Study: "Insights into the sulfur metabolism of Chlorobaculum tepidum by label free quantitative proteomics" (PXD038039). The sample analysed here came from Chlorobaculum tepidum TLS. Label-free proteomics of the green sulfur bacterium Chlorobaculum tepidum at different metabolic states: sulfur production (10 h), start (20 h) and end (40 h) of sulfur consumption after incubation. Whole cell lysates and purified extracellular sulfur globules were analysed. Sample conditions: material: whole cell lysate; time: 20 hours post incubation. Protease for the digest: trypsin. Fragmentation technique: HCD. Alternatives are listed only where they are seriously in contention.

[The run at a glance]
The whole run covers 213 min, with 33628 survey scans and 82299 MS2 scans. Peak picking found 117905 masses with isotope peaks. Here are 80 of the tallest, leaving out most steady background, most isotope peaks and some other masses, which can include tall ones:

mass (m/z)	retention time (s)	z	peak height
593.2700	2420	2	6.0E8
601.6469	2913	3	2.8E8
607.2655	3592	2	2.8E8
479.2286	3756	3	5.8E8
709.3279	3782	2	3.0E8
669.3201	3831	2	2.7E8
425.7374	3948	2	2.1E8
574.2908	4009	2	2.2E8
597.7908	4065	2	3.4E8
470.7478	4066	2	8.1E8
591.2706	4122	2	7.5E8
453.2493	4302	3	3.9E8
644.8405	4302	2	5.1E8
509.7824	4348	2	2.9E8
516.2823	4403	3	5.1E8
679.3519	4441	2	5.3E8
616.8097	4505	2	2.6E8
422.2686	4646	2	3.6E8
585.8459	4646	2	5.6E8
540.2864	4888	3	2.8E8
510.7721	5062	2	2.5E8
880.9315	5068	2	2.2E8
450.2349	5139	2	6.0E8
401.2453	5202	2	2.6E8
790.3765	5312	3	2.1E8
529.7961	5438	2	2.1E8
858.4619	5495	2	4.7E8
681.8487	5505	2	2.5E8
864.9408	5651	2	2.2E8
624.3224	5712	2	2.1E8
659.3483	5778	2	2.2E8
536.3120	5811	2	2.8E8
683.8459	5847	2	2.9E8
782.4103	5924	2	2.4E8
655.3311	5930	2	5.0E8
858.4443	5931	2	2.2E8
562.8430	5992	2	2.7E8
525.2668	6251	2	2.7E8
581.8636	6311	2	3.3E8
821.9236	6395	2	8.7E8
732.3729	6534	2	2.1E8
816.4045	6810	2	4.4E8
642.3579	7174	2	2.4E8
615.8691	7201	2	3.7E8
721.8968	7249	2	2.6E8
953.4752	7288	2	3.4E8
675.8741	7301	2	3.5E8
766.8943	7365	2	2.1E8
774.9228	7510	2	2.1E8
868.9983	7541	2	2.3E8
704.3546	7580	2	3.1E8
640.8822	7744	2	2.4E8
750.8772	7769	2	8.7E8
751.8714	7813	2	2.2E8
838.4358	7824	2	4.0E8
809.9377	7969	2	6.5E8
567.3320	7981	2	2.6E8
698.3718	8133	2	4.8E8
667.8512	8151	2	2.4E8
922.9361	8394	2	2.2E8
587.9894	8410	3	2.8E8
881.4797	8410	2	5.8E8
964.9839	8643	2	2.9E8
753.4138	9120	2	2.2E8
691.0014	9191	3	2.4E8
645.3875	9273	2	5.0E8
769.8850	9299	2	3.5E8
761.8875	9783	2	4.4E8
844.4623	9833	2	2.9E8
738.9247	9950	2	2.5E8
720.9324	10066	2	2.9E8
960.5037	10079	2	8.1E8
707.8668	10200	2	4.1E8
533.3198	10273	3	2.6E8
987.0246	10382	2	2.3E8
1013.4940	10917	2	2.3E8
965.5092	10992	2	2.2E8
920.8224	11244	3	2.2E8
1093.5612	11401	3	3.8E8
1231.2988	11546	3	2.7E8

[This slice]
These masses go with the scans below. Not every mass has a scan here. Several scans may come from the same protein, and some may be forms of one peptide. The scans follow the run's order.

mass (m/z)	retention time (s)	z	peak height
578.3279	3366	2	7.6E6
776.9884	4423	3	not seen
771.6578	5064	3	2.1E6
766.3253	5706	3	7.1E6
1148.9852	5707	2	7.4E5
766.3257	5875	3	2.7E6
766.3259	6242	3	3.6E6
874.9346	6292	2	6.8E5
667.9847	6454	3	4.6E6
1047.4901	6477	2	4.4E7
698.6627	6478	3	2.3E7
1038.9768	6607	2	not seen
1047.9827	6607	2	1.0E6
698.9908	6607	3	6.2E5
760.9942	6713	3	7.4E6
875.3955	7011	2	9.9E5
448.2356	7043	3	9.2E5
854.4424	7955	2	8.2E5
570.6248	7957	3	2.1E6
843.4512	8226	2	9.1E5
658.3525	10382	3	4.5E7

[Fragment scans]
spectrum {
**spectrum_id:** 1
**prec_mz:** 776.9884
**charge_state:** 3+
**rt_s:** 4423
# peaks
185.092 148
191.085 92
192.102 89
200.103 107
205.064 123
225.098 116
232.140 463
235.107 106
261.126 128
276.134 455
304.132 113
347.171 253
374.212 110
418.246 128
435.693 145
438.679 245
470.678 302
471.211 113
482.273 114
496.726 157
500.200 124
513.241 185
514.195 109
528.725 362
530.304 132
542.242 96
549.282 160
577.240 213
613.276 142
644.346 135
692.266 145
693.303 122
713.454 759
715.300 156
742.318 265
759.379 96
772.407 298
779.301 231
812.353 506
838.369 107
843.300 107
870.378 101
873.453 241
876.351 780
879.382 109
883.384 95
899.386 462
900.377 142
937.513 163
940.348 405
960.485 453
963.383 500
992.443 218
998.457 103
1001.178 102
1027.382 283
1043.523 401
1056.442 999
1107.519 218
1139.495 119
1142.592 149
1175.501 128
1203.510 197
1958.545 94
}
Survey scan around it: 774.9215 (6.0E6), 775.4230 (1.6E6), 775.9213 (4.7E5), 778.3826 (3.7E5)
Plausible peptides:
- M(ox)AVSHAEAGADFVSPSDM(diox)MDGR	50%
- M(ox)AVSHAEAGADFVSPSDMM(diox)DGR	40%
The peaks do not settle the modification site.
Protein: Delta-aminolevulinic acid dehydratase (hemB, Q8KCJ0)
Peaks accounted for, taking the likeliest candidate: {"191.085": "a2", "200.103": "int AGA", "232.140": "y2", "347.171": "y3", "435.693": "b9(2+)", "470.678": "y8(2+)", "471.211": "b10(2+)", "514.195": "y9(2+)", "528.725": "b11(2+)", "542.242": "b5", "549.282": "b6-CH4SO", "613.276": "b6", "742.318": "b7", "843.300": "y7", "870.378": "b9", "940.348": "y8", "992.443": "b11-CH4SO", "1027.382": "y9", "1056.442": "b11", "1203.510": "b12"}

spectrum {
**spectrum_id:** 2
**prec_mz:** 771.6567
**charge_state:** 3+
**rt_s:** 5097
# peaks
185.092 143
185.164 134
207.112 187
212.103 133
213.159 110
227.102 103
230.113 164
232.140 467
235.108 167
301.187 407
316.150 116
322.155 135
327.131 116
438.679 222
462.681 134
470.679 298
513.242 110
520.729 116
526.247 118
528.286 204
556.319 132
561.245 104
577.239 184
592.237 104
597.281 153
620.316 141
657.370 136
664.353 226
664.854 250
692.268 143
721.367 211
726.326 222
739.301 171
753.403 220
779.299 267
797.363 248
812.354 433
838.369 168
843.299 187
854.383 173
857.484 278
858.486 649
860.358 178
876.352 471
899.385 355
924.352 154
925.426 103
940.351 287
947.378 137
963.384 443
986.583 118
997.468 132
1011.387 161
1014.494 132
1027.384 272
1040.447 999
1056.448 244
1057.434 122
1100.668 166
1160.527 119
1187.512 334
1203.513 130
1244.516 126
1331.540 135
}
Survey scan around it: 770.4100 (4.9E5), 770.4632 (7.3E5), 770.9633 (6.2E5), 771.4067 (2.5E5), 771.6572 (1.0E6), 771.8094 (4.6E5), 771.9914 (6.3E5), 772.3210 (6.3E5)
Plausible peptides:
- MAVSHAEAGADFVSPSDM(ox)M(ox)DGR	99%
Protein: Delta-aminolevulinic acid dehydratase (hemB, Q8KCJ0)
Peaks accounted for: {"232.140": "y2", "438.679": "y8-CH4SO(2+)", "470.679": "y8(2+)", "520.729": "b11(2+)", "526.247": "b5", "577.239": "y5-CH4SO", "597.281": "b6", "692.268": "y6-CH4SO", "726.326": "b7", "779.299": "y7-CH4SO", "797.363": "b8", "843.299": "y7", "854.383": "b9", "876.352": "y8-CH4SO", "925.426": "b10", "940.351": "y8", "963.384": "y9-CH4SO", "1027.384": "y9", "1040.447": "b11", "1187.512": "b12"}

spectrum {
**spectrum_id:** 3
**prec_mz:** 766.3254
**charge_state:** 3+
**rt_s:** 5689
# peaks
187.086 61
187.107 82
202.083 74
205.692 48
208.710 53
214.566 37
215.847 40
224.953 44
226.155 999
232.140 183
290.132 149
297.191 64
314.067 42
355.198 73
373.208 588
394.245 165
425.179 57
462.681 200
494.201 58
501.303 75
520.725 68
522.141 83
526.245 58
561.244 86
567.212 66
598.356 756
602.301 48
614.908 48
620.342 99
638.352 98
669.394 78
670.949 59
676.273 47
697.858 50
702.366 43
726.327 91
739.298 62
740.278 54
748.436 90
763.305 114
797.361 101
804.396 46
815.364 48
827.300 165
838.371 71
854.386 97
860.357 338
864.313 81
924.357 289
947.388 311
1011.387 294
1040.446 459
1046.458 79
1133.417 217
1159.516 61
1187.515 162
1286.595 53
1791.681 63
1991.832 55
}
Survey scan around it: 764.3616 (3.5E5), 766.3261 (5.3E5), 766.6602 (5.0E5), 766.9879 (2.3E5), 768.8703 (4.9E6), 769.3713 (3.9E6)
Against scan 2, the neutral mass is about 15.99 Da lighter. Shared peaks include that scan's b5, b7, b8, b9, b11, b11(2+), b12 and y2. Shifted by that mass, divided by the ion's charge: scan 2's y7 to 827.300, y8 to 924.357, y8(2+) to 462.681, y9 to 1011.387.
Plausible peptides:
- MAVSHAEAGADFVSPSDMM(ox)DGR	90%
- MAVSHAEAGADFVSPSDM(ox)MDGR	10%
The peaks do not settle the modification site.
Protein: Delta-aminolevulinic acid dehydratase (hemB, Q8KCJ0)
Peaks accounted for, taking the likeliest candidate: {"232.140": "y2", "425.179": "int SHAE", "462.681": "y8(2+)", "494.201": "y4", "520.725": "b11(2+)", "526.245": "b5", "561.244": "y5-CH4SO", "676.273": "y6-CH4SO", "726.327": "b7", "740.278": "y6", "763.305": "y7-CH4SO", "797.361": "b8", "827.300": "y7", "854.386": "b9", "860.357": "y8-CH4SO", "924.357": "y8", "947.388": "y9-CH4SO", "1011.387": "y9", "1040.446": "b11", "1046.458": "y10-CH4SO", "1159.516": "a12", "1187.515": "b12", "1286.595": "b13"}

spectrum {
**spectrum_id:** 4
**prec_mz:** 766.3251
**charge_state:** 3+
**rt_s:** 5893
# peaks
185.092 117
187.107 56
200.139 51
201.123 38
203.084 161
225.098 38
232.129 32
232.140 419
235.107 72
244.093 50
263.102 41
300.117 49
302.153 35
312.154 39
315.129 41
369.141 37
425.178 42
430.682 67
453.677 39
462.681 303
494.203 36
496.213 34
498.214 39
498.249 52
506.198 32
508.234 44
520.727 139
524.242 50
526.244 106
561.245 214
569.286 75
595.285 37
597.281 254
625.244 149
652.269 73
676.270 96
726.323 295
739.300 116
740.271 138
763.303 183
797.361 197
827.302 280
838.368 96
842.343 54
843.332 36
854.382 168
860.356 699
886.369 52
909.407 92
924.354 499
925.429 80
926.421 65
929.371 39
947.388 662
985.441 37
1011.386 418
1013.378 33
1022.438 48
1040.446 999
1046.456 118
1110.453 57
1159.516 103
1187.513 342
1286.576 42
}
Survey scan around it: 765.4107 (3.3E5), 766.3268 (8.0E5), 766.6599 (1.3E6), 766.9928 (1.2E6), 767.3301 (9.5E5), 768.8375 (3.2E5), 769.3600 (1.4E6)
The same precursor as scan 3, but 3 min later. Shared peaks include scan 3's b13, y2, y4, y6, y7, y8, y8(2+) and y9.
Plausible peptides:
- MAVSHAEAGADFVSPSDMM(ox)DGR	95%
- MAVSHAEAGADFVSPSDM(ox)MDGR	5%
The peaks do not settle the modification site.
Protein: Delta-aminolevulinic acid dehydratase (hemB, Q8KCJ0)
Peaks accounted for, taking the likeliest candidate: {"185.092": "int SP", "187.107": "int VS", "203.084": "b2", "225.098": "int SH", "232.140": "y2", "235.107": "int DF-CO", "244.093": "int GAD", "263.102": "int DF", "300.117": "int PSD", "302.153": "b3", "315.129": "int AGAD", "425.178": "int SHAE", "430.682": "y8-CH4SO(2+)", "453.677": "y8-H2O(2+)", "462.681": "y8(2+)", "494.203": "y4", "498.249": "a5", "506.198": "y9(2+)", "508.234": "b5-H2O", "520.727": "b11(2+)", "526.244": "b5", "561.245": "y5-CH4SO", "569.286": "a6", "597.281": "b6", "625.244": "y5", "676.270": "y6-CH4SO", "726.323": "b7", "740.271": "y6", "763.303": "y7-CH4SO", "797.361": "b8", "827.302": "y7", "854.382": "b9", "860.356": "y8-CH4SO", "886.369": "y17(2+)", "924.354": "y8", "947.388": "y9-CH4SO", "1011.386": "y9", "1022.438": "b11-H2O", "1040.446": "b11", "1046.456": "y10-CH4SO", "1110.453": "y10", "1159.516": "a12", "1187.513": "b12", "1286.576": "b13"}

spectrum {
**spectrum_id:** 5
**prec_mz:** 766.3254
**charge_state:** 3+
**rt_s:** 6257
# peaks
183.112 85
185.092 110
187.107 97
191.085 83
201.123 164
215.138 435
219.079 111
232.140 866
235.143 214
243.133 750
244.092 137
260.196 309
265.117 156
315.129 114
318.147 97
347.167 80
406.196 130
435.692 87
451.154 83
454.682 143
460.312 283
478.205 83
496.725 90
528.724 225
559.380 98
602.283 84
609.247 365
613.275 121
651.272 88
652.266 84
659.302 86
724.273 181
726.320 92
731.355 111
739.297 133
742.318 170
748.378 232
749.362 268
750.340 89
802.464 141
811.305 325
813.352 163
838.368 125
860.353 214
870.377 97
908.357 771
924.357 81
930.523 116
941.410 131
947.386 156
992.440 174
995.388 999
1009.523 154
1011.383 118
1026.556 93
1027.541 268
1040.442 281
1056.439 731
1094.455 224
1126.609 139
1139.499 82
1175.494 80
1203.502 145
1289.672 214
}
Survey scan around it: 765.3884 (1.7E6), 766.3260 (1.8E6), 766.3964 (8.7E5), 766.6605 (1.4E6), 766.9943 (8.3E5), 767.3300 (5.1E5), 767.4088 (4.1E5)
Plausible peptides:
- M(ox)AVSHAEAGADFVSPSDMMDGR	99%
Protein: Delta-aminolevulinic acid dehydratase (hemB, Q8KCJ0)
Peaks accounted for: {"185.092": "int SP", "187.107": "int VS", "191.085": "a2", "219.079": "b2", "232.140": "y2", "244.092": "int GAD", "315.129": "int AGAD", "318.147": "b3", "347.167": "y3", "435.692": "b9(2+)", "454.682": "y8(2+)", "478.205": "y4", "528.724": "b11(2+)", "609.247": "y5", "613.275": "b6", "724.273": "y6", "742.318": "b7", "811.305": "y7", "813.352": "b8", "870.377": "b9", "908.357": "y8", "941.410": "b10", "992.440": "b11-CH4SO", "995.388": "y9", "1056.439": "b11", "1094.455": "y10", "1203.502": "b12"}

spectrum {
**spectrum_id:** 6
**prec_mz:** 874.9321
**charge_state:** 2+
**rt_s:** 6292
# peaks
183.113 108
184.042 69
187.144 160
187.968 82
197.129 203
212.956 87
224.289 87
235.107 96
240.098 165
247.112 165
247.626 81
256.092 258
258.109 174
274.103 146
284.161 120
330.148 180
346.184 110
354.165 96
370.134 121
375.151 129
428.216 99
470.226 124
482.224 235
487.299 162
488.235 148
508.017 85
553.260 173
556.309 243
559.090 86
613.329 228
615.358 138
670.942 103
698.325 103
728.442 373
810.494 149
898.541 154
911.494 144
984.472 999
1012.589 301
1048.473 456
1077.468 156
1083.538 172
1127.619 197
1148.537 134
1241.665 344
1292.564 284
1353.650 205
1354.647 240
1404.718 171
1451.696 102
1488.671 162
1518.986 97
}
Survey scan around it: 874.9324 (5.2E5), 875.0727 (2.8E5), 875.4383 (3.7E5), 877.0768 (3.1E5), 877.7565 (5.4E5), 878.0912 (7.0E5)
Plausible peptides:
- GSEAYNDNGILQQAIR	99%
Protein: Delta-aminolevulinic acid dehydratase (hemB, Q8KCJ0)
Peaks accounted for: {"256.092": "b3-H2O", "274.103": "b3", "487.299": "y4", "615.358": "y5", "728.442": "y6", "898.541": "y8", "1012.589": "y9", "1127.619": "y10", "1241.665": "y11", "1404.718": "y12"}

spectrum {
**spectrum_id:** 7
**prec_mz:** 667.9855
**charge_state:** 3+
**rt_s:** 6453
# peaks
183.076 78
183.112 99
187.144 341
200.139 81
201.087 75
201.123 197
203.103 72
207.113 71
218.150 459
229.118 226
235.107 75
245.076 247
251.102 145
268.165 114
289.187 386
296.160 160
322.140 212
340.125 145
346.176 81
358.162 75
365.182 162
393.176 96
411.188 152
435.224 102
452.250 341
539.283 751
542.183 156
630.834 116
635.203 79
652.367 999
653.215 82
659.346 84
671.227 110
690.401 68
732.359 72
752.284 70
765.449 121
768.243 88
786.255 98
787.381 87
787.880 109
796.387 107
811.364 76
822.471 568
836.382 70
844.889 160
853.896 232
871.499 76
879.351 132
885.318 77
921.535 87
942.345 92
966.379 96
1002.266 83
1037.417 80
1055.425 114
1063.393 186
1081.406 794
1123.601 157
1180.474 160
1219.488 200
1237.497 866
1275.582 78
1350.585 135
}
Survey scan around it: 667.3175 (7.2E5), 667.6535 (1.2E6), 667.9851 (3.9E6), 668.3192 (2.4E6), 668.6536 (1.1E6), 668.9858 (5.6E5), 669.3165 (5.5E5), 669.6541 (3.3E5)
Plausible peptides:
- (pyro)-EALDESDHSDVGILSYAAK	55%
Protein: Delta-aminolevulinic acid dehydratase (hemB, Q8KCJ0), if the peptide is right
Peaks accounted for: {"183.076": "b2", "200.139": "y2-H2O", "201.123": "y2-NH3", "207.113": "int YA-CO", "218.150": "y2", "229.118": "int LD", "235.107": "int YA", "245.076": "int DE", "251.102": "int SY", "268.165": "a3", "289.187": "y3", "296.160": "b3", "322.140": "int SYA", "340.125": "int SDH", "358.162": "int LDE", "393.176": "b4-H2O", "411.188": "b4", "435.224": "y4-NH3", "452.250": "y4", "539.283": "y5", "630.834": "y12(2+)", "652.367": "y6", "765.449": "y7", "787.381": "y15-H2O(2+)", "787.880": "y15-H2O(2+) iso1", "796.387": "y15(2+)", "822.471": "y8", "844.889": "y16-H2O(2+)", "853.896": "y16(2+)", "879.351": "b8", "921.535": "y9", "966.379": "b9", "1063.393": "b10-H2O", "1081.406": "b10", "1123.601": "y11", "1180.474": "b11", "1219.488": "b12-H2O", "1237.497": "b12", "1350.585": "b13"}

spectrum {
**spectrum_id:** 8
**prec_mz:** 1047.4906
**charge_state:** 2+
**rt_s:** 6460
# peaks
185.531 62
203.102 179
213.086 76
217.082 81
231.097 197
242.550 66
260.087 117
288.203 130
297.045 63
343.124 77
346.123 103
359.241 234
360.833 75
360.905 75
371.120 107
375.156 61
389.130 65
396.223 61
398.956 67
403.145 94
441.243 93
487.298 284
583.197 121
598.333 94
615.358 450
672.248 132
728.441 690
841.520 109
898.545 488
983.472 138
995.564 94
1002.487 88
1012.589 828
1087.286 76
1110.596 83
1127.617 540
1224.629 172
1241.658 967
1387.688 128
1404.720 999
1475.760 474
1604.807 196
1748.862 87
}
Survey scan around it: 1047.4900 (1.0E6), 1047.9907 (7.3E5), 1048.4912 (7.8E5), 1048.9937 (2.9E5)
Compared with scan 6, this peptide measures about 345.12 Da heavier. Recurring here: that scan's y4, y5, y6, y8, y9, y10, y11 and y12.
Plausible peptides:
- TEDGSEAYNDNGILQQAIR	99%
Protein: Delta-aminolevulinic acid dehydratase (hemB, Q8KCJ0)
Peaks accounted for: {"203.102": "a2", "213.086": "b2-H2O", "217.082": "int SE", "231.097": "b2", "260.087": "int DGS", "288.203": "y2", "346.123": "b3", "359.241": "y3", "389.130": "int EDGS", "403.145": "b4", "441.243": "int LQQA", "487.298": "y4", "598.333": "y5-NH3", "615.358": "y5", "672.248": "b7-H2O", "728.441": "y6", "841.520": "y7", "898.545": "y8", "995.564": "y9-NH3", "1012.589": "y9", "1110.596": "y10-NH3", "1127.617": "y10", "1224.629": "y11-NH3", "1241.658": "y11", "1387.688": "y12-NH3", "1404.720": "y12", "1475.760": "y13", "1604.807": "y14", "1748.862": "y16"}

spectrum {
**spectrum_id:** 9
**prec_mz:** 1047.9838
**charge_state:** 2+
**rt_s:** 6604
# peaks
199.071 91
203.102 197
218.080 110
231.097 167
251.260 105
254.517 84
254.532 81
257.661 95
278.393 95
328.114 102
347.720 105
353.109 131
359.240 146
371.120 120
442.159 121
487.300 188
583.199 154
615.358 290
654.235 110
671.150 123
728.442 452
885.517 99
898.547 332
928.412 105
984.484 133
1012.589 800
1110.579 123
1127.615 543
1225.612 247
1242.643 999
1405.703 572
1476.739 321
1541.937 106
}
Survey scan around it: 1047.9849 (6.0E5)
Relative to scan 8, this peptide measures about 0.99 Da heavier. Shared peaks include that scan's b2, y3, y4, y5, y6, y8, y9 and y10. Moved by the same mass: scan 8's y11 to 1242.643, y12 to 1405.703, y13 to 1476.739.
Plausible peptides:
- TEDGSEAYN(deam)DNGILQQAIR	99%
Protein: Delta-aminolevulinic acid dehydratase (hemB, Q8KCJ0)
Peaks accounted for: {"203.102": "a2", "231.097": "b2", "328.114": "b3-H2O", "359.240": "y3", "487.300": "y4", "615.358": "y5", "728.442": "y6", "898.547": "y8", "1012.589": "y9", "1110.579": "y10-NH3", "1127.615": "y10", "1225.612": "y11-NH3", "1242.643": "y11", "1405.703": "y12", "1476.739": "y13"}

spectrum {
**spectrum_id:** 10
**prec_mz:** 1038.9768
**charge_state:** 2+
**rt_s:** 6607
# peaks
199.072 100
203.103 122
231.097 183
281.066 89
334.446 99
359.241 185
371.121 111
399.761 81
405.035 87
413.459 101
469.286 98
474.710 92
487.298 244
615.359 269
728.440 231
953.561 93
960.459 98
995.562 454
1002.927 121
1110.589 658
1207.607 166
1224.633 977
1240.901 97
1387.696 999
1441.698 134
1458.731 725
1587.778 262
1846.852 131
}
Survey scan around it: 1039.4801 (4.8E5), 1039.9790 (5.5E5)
Against scan 8, this peptide measures about 17.03 Da lighter. Recurring here: that scan's b2, y3, y4, y5 and y6. Shifted by that mass: scan 8's y9 to 995.562, y10 to 1110.589, y11 to 1224.633, y12 to 1387.696, y13 to 1458.731.
Plausible peptides:
- TEDGSEAYNDN(-nh3)GILQQAIR	70%
Protein: Delta-aminolevulinic acid dehydratase (hemB, Q8KCJ0), if the peptide is right
Peaks accounted for: {"203.103": "a2", "231.097": "b2", "359.241": "y3", "469.286": "y4-H2O", "487.298": "y4", "615.359": "y5", "728.440": "y6", "995.562": "y9", "1110.589": "y10", "1207.607": "y11-NH3", "1224.633": "y11", "1387.696": "y12", "1441.698": "y13-NH3", "1458.731": "y13", "1587.778": "y14", "1846.852": "y17"}

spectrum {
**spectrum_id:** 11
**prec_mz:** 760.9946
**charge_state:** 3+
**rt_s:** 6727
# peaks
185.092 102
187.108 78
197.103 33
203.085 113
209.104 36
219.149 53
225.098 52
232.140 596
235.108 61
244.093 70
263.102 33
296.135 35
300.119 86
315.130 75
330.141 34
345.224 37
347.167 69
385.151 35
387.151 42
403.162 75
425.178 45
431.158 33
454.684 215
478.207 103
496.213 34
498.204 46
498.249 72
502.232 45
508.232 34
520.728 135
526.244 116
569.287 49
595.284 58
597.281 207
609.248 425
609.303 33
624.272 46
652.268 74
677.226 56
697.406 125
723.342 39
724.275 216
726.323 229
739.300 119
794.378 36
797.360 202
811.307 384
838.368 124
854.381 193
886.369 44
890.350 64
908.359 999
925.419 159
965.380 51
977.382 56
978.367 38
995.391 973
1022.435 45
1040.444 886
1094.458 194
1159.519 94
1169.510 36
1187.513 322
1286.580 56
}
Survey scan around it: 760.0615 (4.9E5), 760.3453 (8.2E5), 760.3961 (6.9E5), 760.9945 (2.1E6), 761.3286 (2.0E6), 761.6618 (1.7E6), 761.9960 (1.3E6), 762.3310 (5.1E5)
Compared with scan 4, the neutral mass is about 15.99 Da lighter. The peaks in common include that scan's b7, b8, b9, b11, b11(2+), b12, b13 and y2. Moved by the same mass: scan 4's y4 to 478.207, y5 to 609.248, y6 to 724.275, y7 to 811.307, y8 to 908.359.
Plausible peptides:
- MAVSHAEAGADFVSPSDMMDGR	99%
Protein: Delta-aminolevulinic acid dehydratase (hemB, Q8KCJ0)
Peaks accounted for: {"185.092": "int SP", "187.108": "int VS", "197.103": "int SH-CO", "203.085": "b2", "209.104": "int HA", "225.098": "int SH", "232.140": "y2", "235.108": "int DF-CO", "244.093": "int GAD", "263.102": "int DF", "296.135": "int SHA", "300.119": "int PSD", "315.130": "int AGAD", "330.141": "y3-NH3", "347.167": "y3", "387.151": "int SPSD", "425.178": "int SHAE", "431.158": "int PSDM", "454.684": "y8(2+)", "478.207": "y4", "498.204": "y9(2+)", "498.249": "a5", "508.232": "b5-H2O", "520.728": "b11(2+)", "526.244": "b5", "569.287": "a6", "597.281": "b6", "609.248": "y5", "677.226": "int PSDMMD", "724.275": "y6", "726.323": "b7", "797.360": "b8", "811.307": "y7", "854.381": "b9", "890.350": "y8-H2O", "908.359": "y8", "925.419": "b10", "977.382": "y9-H2O", "978.367": "y9-NH3", "995.391": "y9", "1022.435": "b11-H2O", "1040.444": "b11", "1094.458": "y10", "1159.519": "a12", "1169.510": "b12-H2O", "1187.513": "b12", "1286.580": "b13"}

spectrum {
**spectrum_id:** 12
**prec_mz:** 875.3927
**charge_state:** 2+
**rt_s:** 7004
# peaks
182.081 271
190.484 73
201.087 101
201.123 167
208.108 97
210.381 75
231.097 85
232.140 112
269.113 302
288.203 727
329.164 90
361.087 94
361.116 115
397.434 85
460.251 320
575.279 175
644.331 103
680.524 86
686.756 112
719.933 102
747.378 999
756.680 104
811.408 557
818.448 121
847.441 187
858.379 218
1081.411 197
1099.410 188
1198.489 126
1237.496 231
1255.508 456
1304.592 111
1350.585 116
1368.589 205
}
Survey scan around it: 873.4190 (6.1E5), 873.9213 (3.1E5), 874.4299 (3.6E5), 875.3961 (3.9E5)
Plausible peptides:
- EALDESDHSDVGILSY	90%
Protein: Delta-aminolevulinic acid dehydratase (hemB, Q8KCJ0)
Peaks accounted for: {"182.081": "y1", "201.087": "b2", "269.113": "y2", "1081.411": "b10-H2O", "1099.410": "b10", "1198.489": "b11", "1237.496": "b12-H2O", "1255.508": "b12", "1350.585": "b13-H2O", "1368.589": "b13"}

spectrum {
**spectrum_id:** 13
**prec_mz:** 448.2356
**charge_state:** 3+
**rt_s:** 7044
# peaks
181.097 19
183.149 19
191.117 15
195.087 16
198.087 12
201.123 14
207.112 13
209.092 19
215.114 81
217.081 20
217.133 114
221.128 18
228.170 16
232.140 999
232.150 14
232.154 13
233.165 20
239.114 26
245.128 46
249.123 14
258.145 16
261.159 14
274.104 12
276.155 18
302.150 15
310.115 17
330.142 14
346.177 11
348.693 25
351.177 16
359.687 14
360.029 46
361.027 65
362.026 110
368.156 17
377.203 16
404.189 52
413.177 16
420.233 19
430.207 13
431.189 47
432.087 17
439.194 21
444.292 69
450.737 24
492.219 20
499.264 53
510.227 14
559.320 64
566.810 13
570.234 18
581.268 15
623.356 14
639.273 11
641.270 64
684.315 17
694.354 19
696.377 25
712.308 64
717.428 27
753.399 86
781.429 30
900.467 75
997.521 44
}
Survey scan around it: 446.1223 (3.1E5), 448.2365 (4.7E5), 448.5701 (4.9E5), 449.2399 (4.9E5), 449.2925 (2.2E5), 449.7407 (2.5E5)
Plausible peptides:
- PFTPFGHDGLVR	99%
Protein: Delta-aminolevulinic acid dehydratase (hemB, Q8KCJ0)
Peaks accounted for: {"217.133": "a2", "245.128": "b2", "302.150": "int PFG", "310.115": "int GHD", "346.177": "b3", "348.693": "y6(2+)", "377.203": "y7(2+)", "444.292": "y4", "450.737": "y8(2+)", "499.264": "y9(2+)", "559.320": "y5", "696.377": "y6", "753.399": "y7", "900.467": "y8", "997.521": "y9"}

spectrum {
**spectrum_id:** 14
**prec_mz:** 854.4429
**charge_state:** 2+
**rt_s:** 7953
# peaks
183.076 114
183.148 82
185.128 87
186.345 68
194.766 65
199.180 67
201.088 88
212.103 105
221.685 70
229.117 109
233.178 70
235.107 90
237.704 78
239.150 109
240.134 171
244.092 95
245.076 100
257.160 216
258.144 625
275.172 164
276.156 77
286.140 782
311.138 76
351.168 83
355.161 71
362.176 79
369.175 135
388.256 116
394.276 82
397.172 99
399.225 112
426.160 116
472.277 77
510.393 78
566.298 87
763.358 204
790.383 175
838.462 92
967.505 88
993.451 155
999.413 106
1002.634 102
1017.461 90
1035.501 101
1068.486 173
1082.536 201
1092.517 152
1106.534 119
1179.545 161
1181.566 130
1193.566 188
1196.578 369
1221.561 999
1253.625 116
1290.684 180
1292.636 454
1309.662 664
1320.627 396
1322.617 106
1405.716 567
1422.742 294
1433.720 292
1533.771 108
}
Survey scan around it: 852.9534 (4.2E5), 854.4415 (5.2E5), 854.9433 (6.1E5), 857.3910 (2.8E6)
Plausible peptides:
- DGIILNDETVEVLQK, carrying a sodium ion in place of a proton (+21.982 Da) at an undetermined site	90%
Protein: Delta-aminolevulinic acid dehydratase (hemB, Q8KCJ0)
Peaks accounted for: {"229.117": "int VE", "257.160": "y2-H2O", "258.144": "a3", "275.172": "y2", "286.140": "b3", "388.256": "y3", "399.225": "b4", "763.358": "b7", "993.451": "b9", "1082.536": "y9", "1092.517": "b10", "1179.545": "y10-NH3", "1193.566": "a11", "1196.578": "y10", "1221.561": "b11", "1292.636": "y11-NH3", "1309.662": "y11", "1320.627": "b12", "1405.716": "y12-NH3", "1422.742": "y12", "1433.720": "b13"}

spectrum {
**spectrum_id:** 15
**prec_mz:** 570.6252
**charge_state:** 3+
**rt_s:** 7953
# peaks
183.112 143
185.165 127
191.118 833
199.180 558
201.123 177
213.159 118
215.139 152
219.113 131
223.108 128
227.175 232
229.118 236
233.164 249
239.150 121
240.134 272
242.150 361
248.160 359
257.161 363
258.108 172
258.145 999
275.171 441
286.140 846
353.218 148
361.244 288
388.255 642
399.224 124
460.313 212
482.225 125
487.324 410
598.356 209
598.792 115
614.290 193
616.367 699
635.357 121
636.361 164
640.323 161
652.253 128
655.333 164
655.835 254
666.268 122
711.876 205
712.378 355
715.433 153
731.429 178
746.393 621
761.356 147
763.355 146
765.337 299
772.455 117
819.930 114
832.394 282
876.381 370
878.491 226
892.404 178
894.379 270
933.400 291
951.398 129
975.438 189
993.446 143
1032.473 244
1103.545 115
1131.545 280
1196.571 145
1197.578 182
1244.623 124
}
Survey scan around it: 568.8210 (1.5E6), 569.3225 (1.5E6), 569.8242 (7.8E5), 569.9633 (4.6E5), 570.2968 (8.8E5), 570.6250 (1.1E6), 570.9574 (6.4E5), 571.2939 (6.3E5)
Relative to scan 14, the neutral mass is about 1.98 Da heavier. Shared peaks include scan 14's b3, b4, y2 and y3. Shifted by that mass: scan 14's b7 to 765.337.
Plausible peptides:
- DGIILNDETVEVLQK + an aluminium ion in place of three protons (+23.958 Da) (site open)	90%
Protein: Delta-aminolevulinic acid dehydratase (hemB, Q8KCJ0)
Peaks accounted for: {"257.161": "y2-H2O", "258.145": "a3", "275.171": "y2", "286.140": "b3", "388.255": "y3", "399.224": "b4", "487.324": "y4", "598.356": "y5-H2O", "616.367": "y5", "715.433": "y6", "765.337": "b7", "894.379": "b8"}

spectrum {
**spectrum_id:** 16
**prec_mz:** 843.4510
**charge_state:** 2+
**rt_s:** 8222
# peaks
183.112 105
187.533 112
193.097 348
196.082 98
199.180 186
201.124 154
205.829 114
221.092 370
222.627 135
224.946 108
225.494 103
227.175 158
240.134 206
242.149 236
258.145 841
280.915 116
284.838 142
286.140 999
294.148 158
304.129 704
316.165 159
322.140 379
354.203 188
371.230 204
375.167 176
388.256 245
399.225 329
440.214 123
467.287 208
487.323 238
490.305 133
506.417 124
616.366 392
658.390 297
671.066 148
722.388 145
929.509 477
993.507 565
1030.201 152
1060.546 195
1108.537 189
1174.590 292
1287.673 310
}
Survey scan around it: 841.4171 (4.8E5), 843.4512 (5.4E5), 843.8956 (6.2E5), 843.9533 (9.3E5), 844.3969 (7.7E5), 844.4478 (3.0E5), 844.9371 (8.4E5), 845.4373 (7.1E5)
Against scan 14, this peptide measures about 21.98 Da lighter. Recurring here: that scan's b3, b4 and y3. Shifted by that mass: scan 14's y9 to 1060.546, y10 to 1174.590, y11 to 1287.673.
Plausible peptides:
- DGIILNDETVEVLQK	99%
Protein: Delta-aminolevulinic acid dehydratase (hemB, Q8KCJ0)
Peaks accounted for: {"258.145": "a3", "286.140": "b3", "371.230": "y3-NH3", "388.256": "y3", "399.225": "b4", "487.323": "y4", "616.366": "y5", "1060.546": "y9", "1174.590": "y10", "1287.673": "y11"}
Apparently also in the isolation window: GYTAWDPSSPAFLM(ox)K (2+, m/z 843.90): b2 221.092, y2 294.148, b3 322.140, y6 722.388, y9 993.507, y10 1108.537

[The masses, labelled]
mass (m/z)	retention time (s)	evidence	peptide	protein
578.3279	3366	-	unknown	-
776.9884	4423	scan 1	M(ox)AVSHAEAGADFVSPSDM(diox)MDGR (site uncertain)	hemB
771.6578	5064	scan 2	MAVSHAEAGADFVSPSDM(ox)M(ox)DGR	hemB
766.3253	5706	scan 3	MAVSHAEAGADFVSPSDMM(ox)DGR (site uncertain)	hemB
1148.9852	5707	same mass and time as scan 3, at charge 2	MAVSHAEAGADFVSPSDMM(ox)DGR (site uncertain)	hemB
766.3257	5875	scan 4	MAVSHAEAGADFVSPSDMM(ox)DGR (site uncertain)	hemB
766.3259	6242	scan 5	M(ox)AVSHAEAGADFVSPSDMMDGR	hemB
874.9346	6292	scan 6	GSEAYNDNGILQQAIR	hemB
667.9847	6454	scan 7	(pyro)-EALDESDHSDVGILSYAAK (uncertain)	hemB, if the peptide is right
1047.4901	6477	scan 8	TEDGSEAYNDNGILQQAIR	hemB
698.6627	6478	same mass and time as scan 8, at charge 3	TEDGSEAYNDNGILQQAIR	hemB
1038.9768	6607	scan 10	TEDGSEAYNDN(-nh3)GILQQAIR (uncertain)	hemB, if the peptide is right
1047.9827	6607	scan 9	TEDGSEAYN(deam)DNGILQQAIR	hemB
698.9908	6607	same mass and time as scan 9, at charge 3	TEDGSEAYN(deam)DNGILQQAIR	hemB
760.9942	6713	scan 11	MAVSHAEAGADFVSPSDMMDGR	hemB
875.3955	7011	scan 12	EALDESDHSDVGILSY	hemB
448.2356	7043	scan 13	PFTPFGHDGLVR	hemB
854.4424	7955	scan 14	DGIILNDETVEVLQK plus a sodium ion in place of a proton (+21.982 Da), site not determined	hemB
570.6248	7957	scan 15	DGIILNDETVEVLQK, carrying an aluminium ion in place of three protons (+23.958 Da) at an undetermined site	hemB
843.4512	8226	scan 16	DGIILNDETVEVLQK	hemB
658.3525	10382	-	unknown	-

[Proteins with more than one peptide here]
- Scans 1, 2, 3, 4, 5, 6, 8, 9, 11, 12, 13, 14, 15 and 16: 6 peptides of Delta-aminolevulinic acid dehydratase (hemB, Q8KCJ0). These scans cover residues 91-109, 128-176 and 182-197 of its 328 residues. Scans 7 and 10 may belong here too.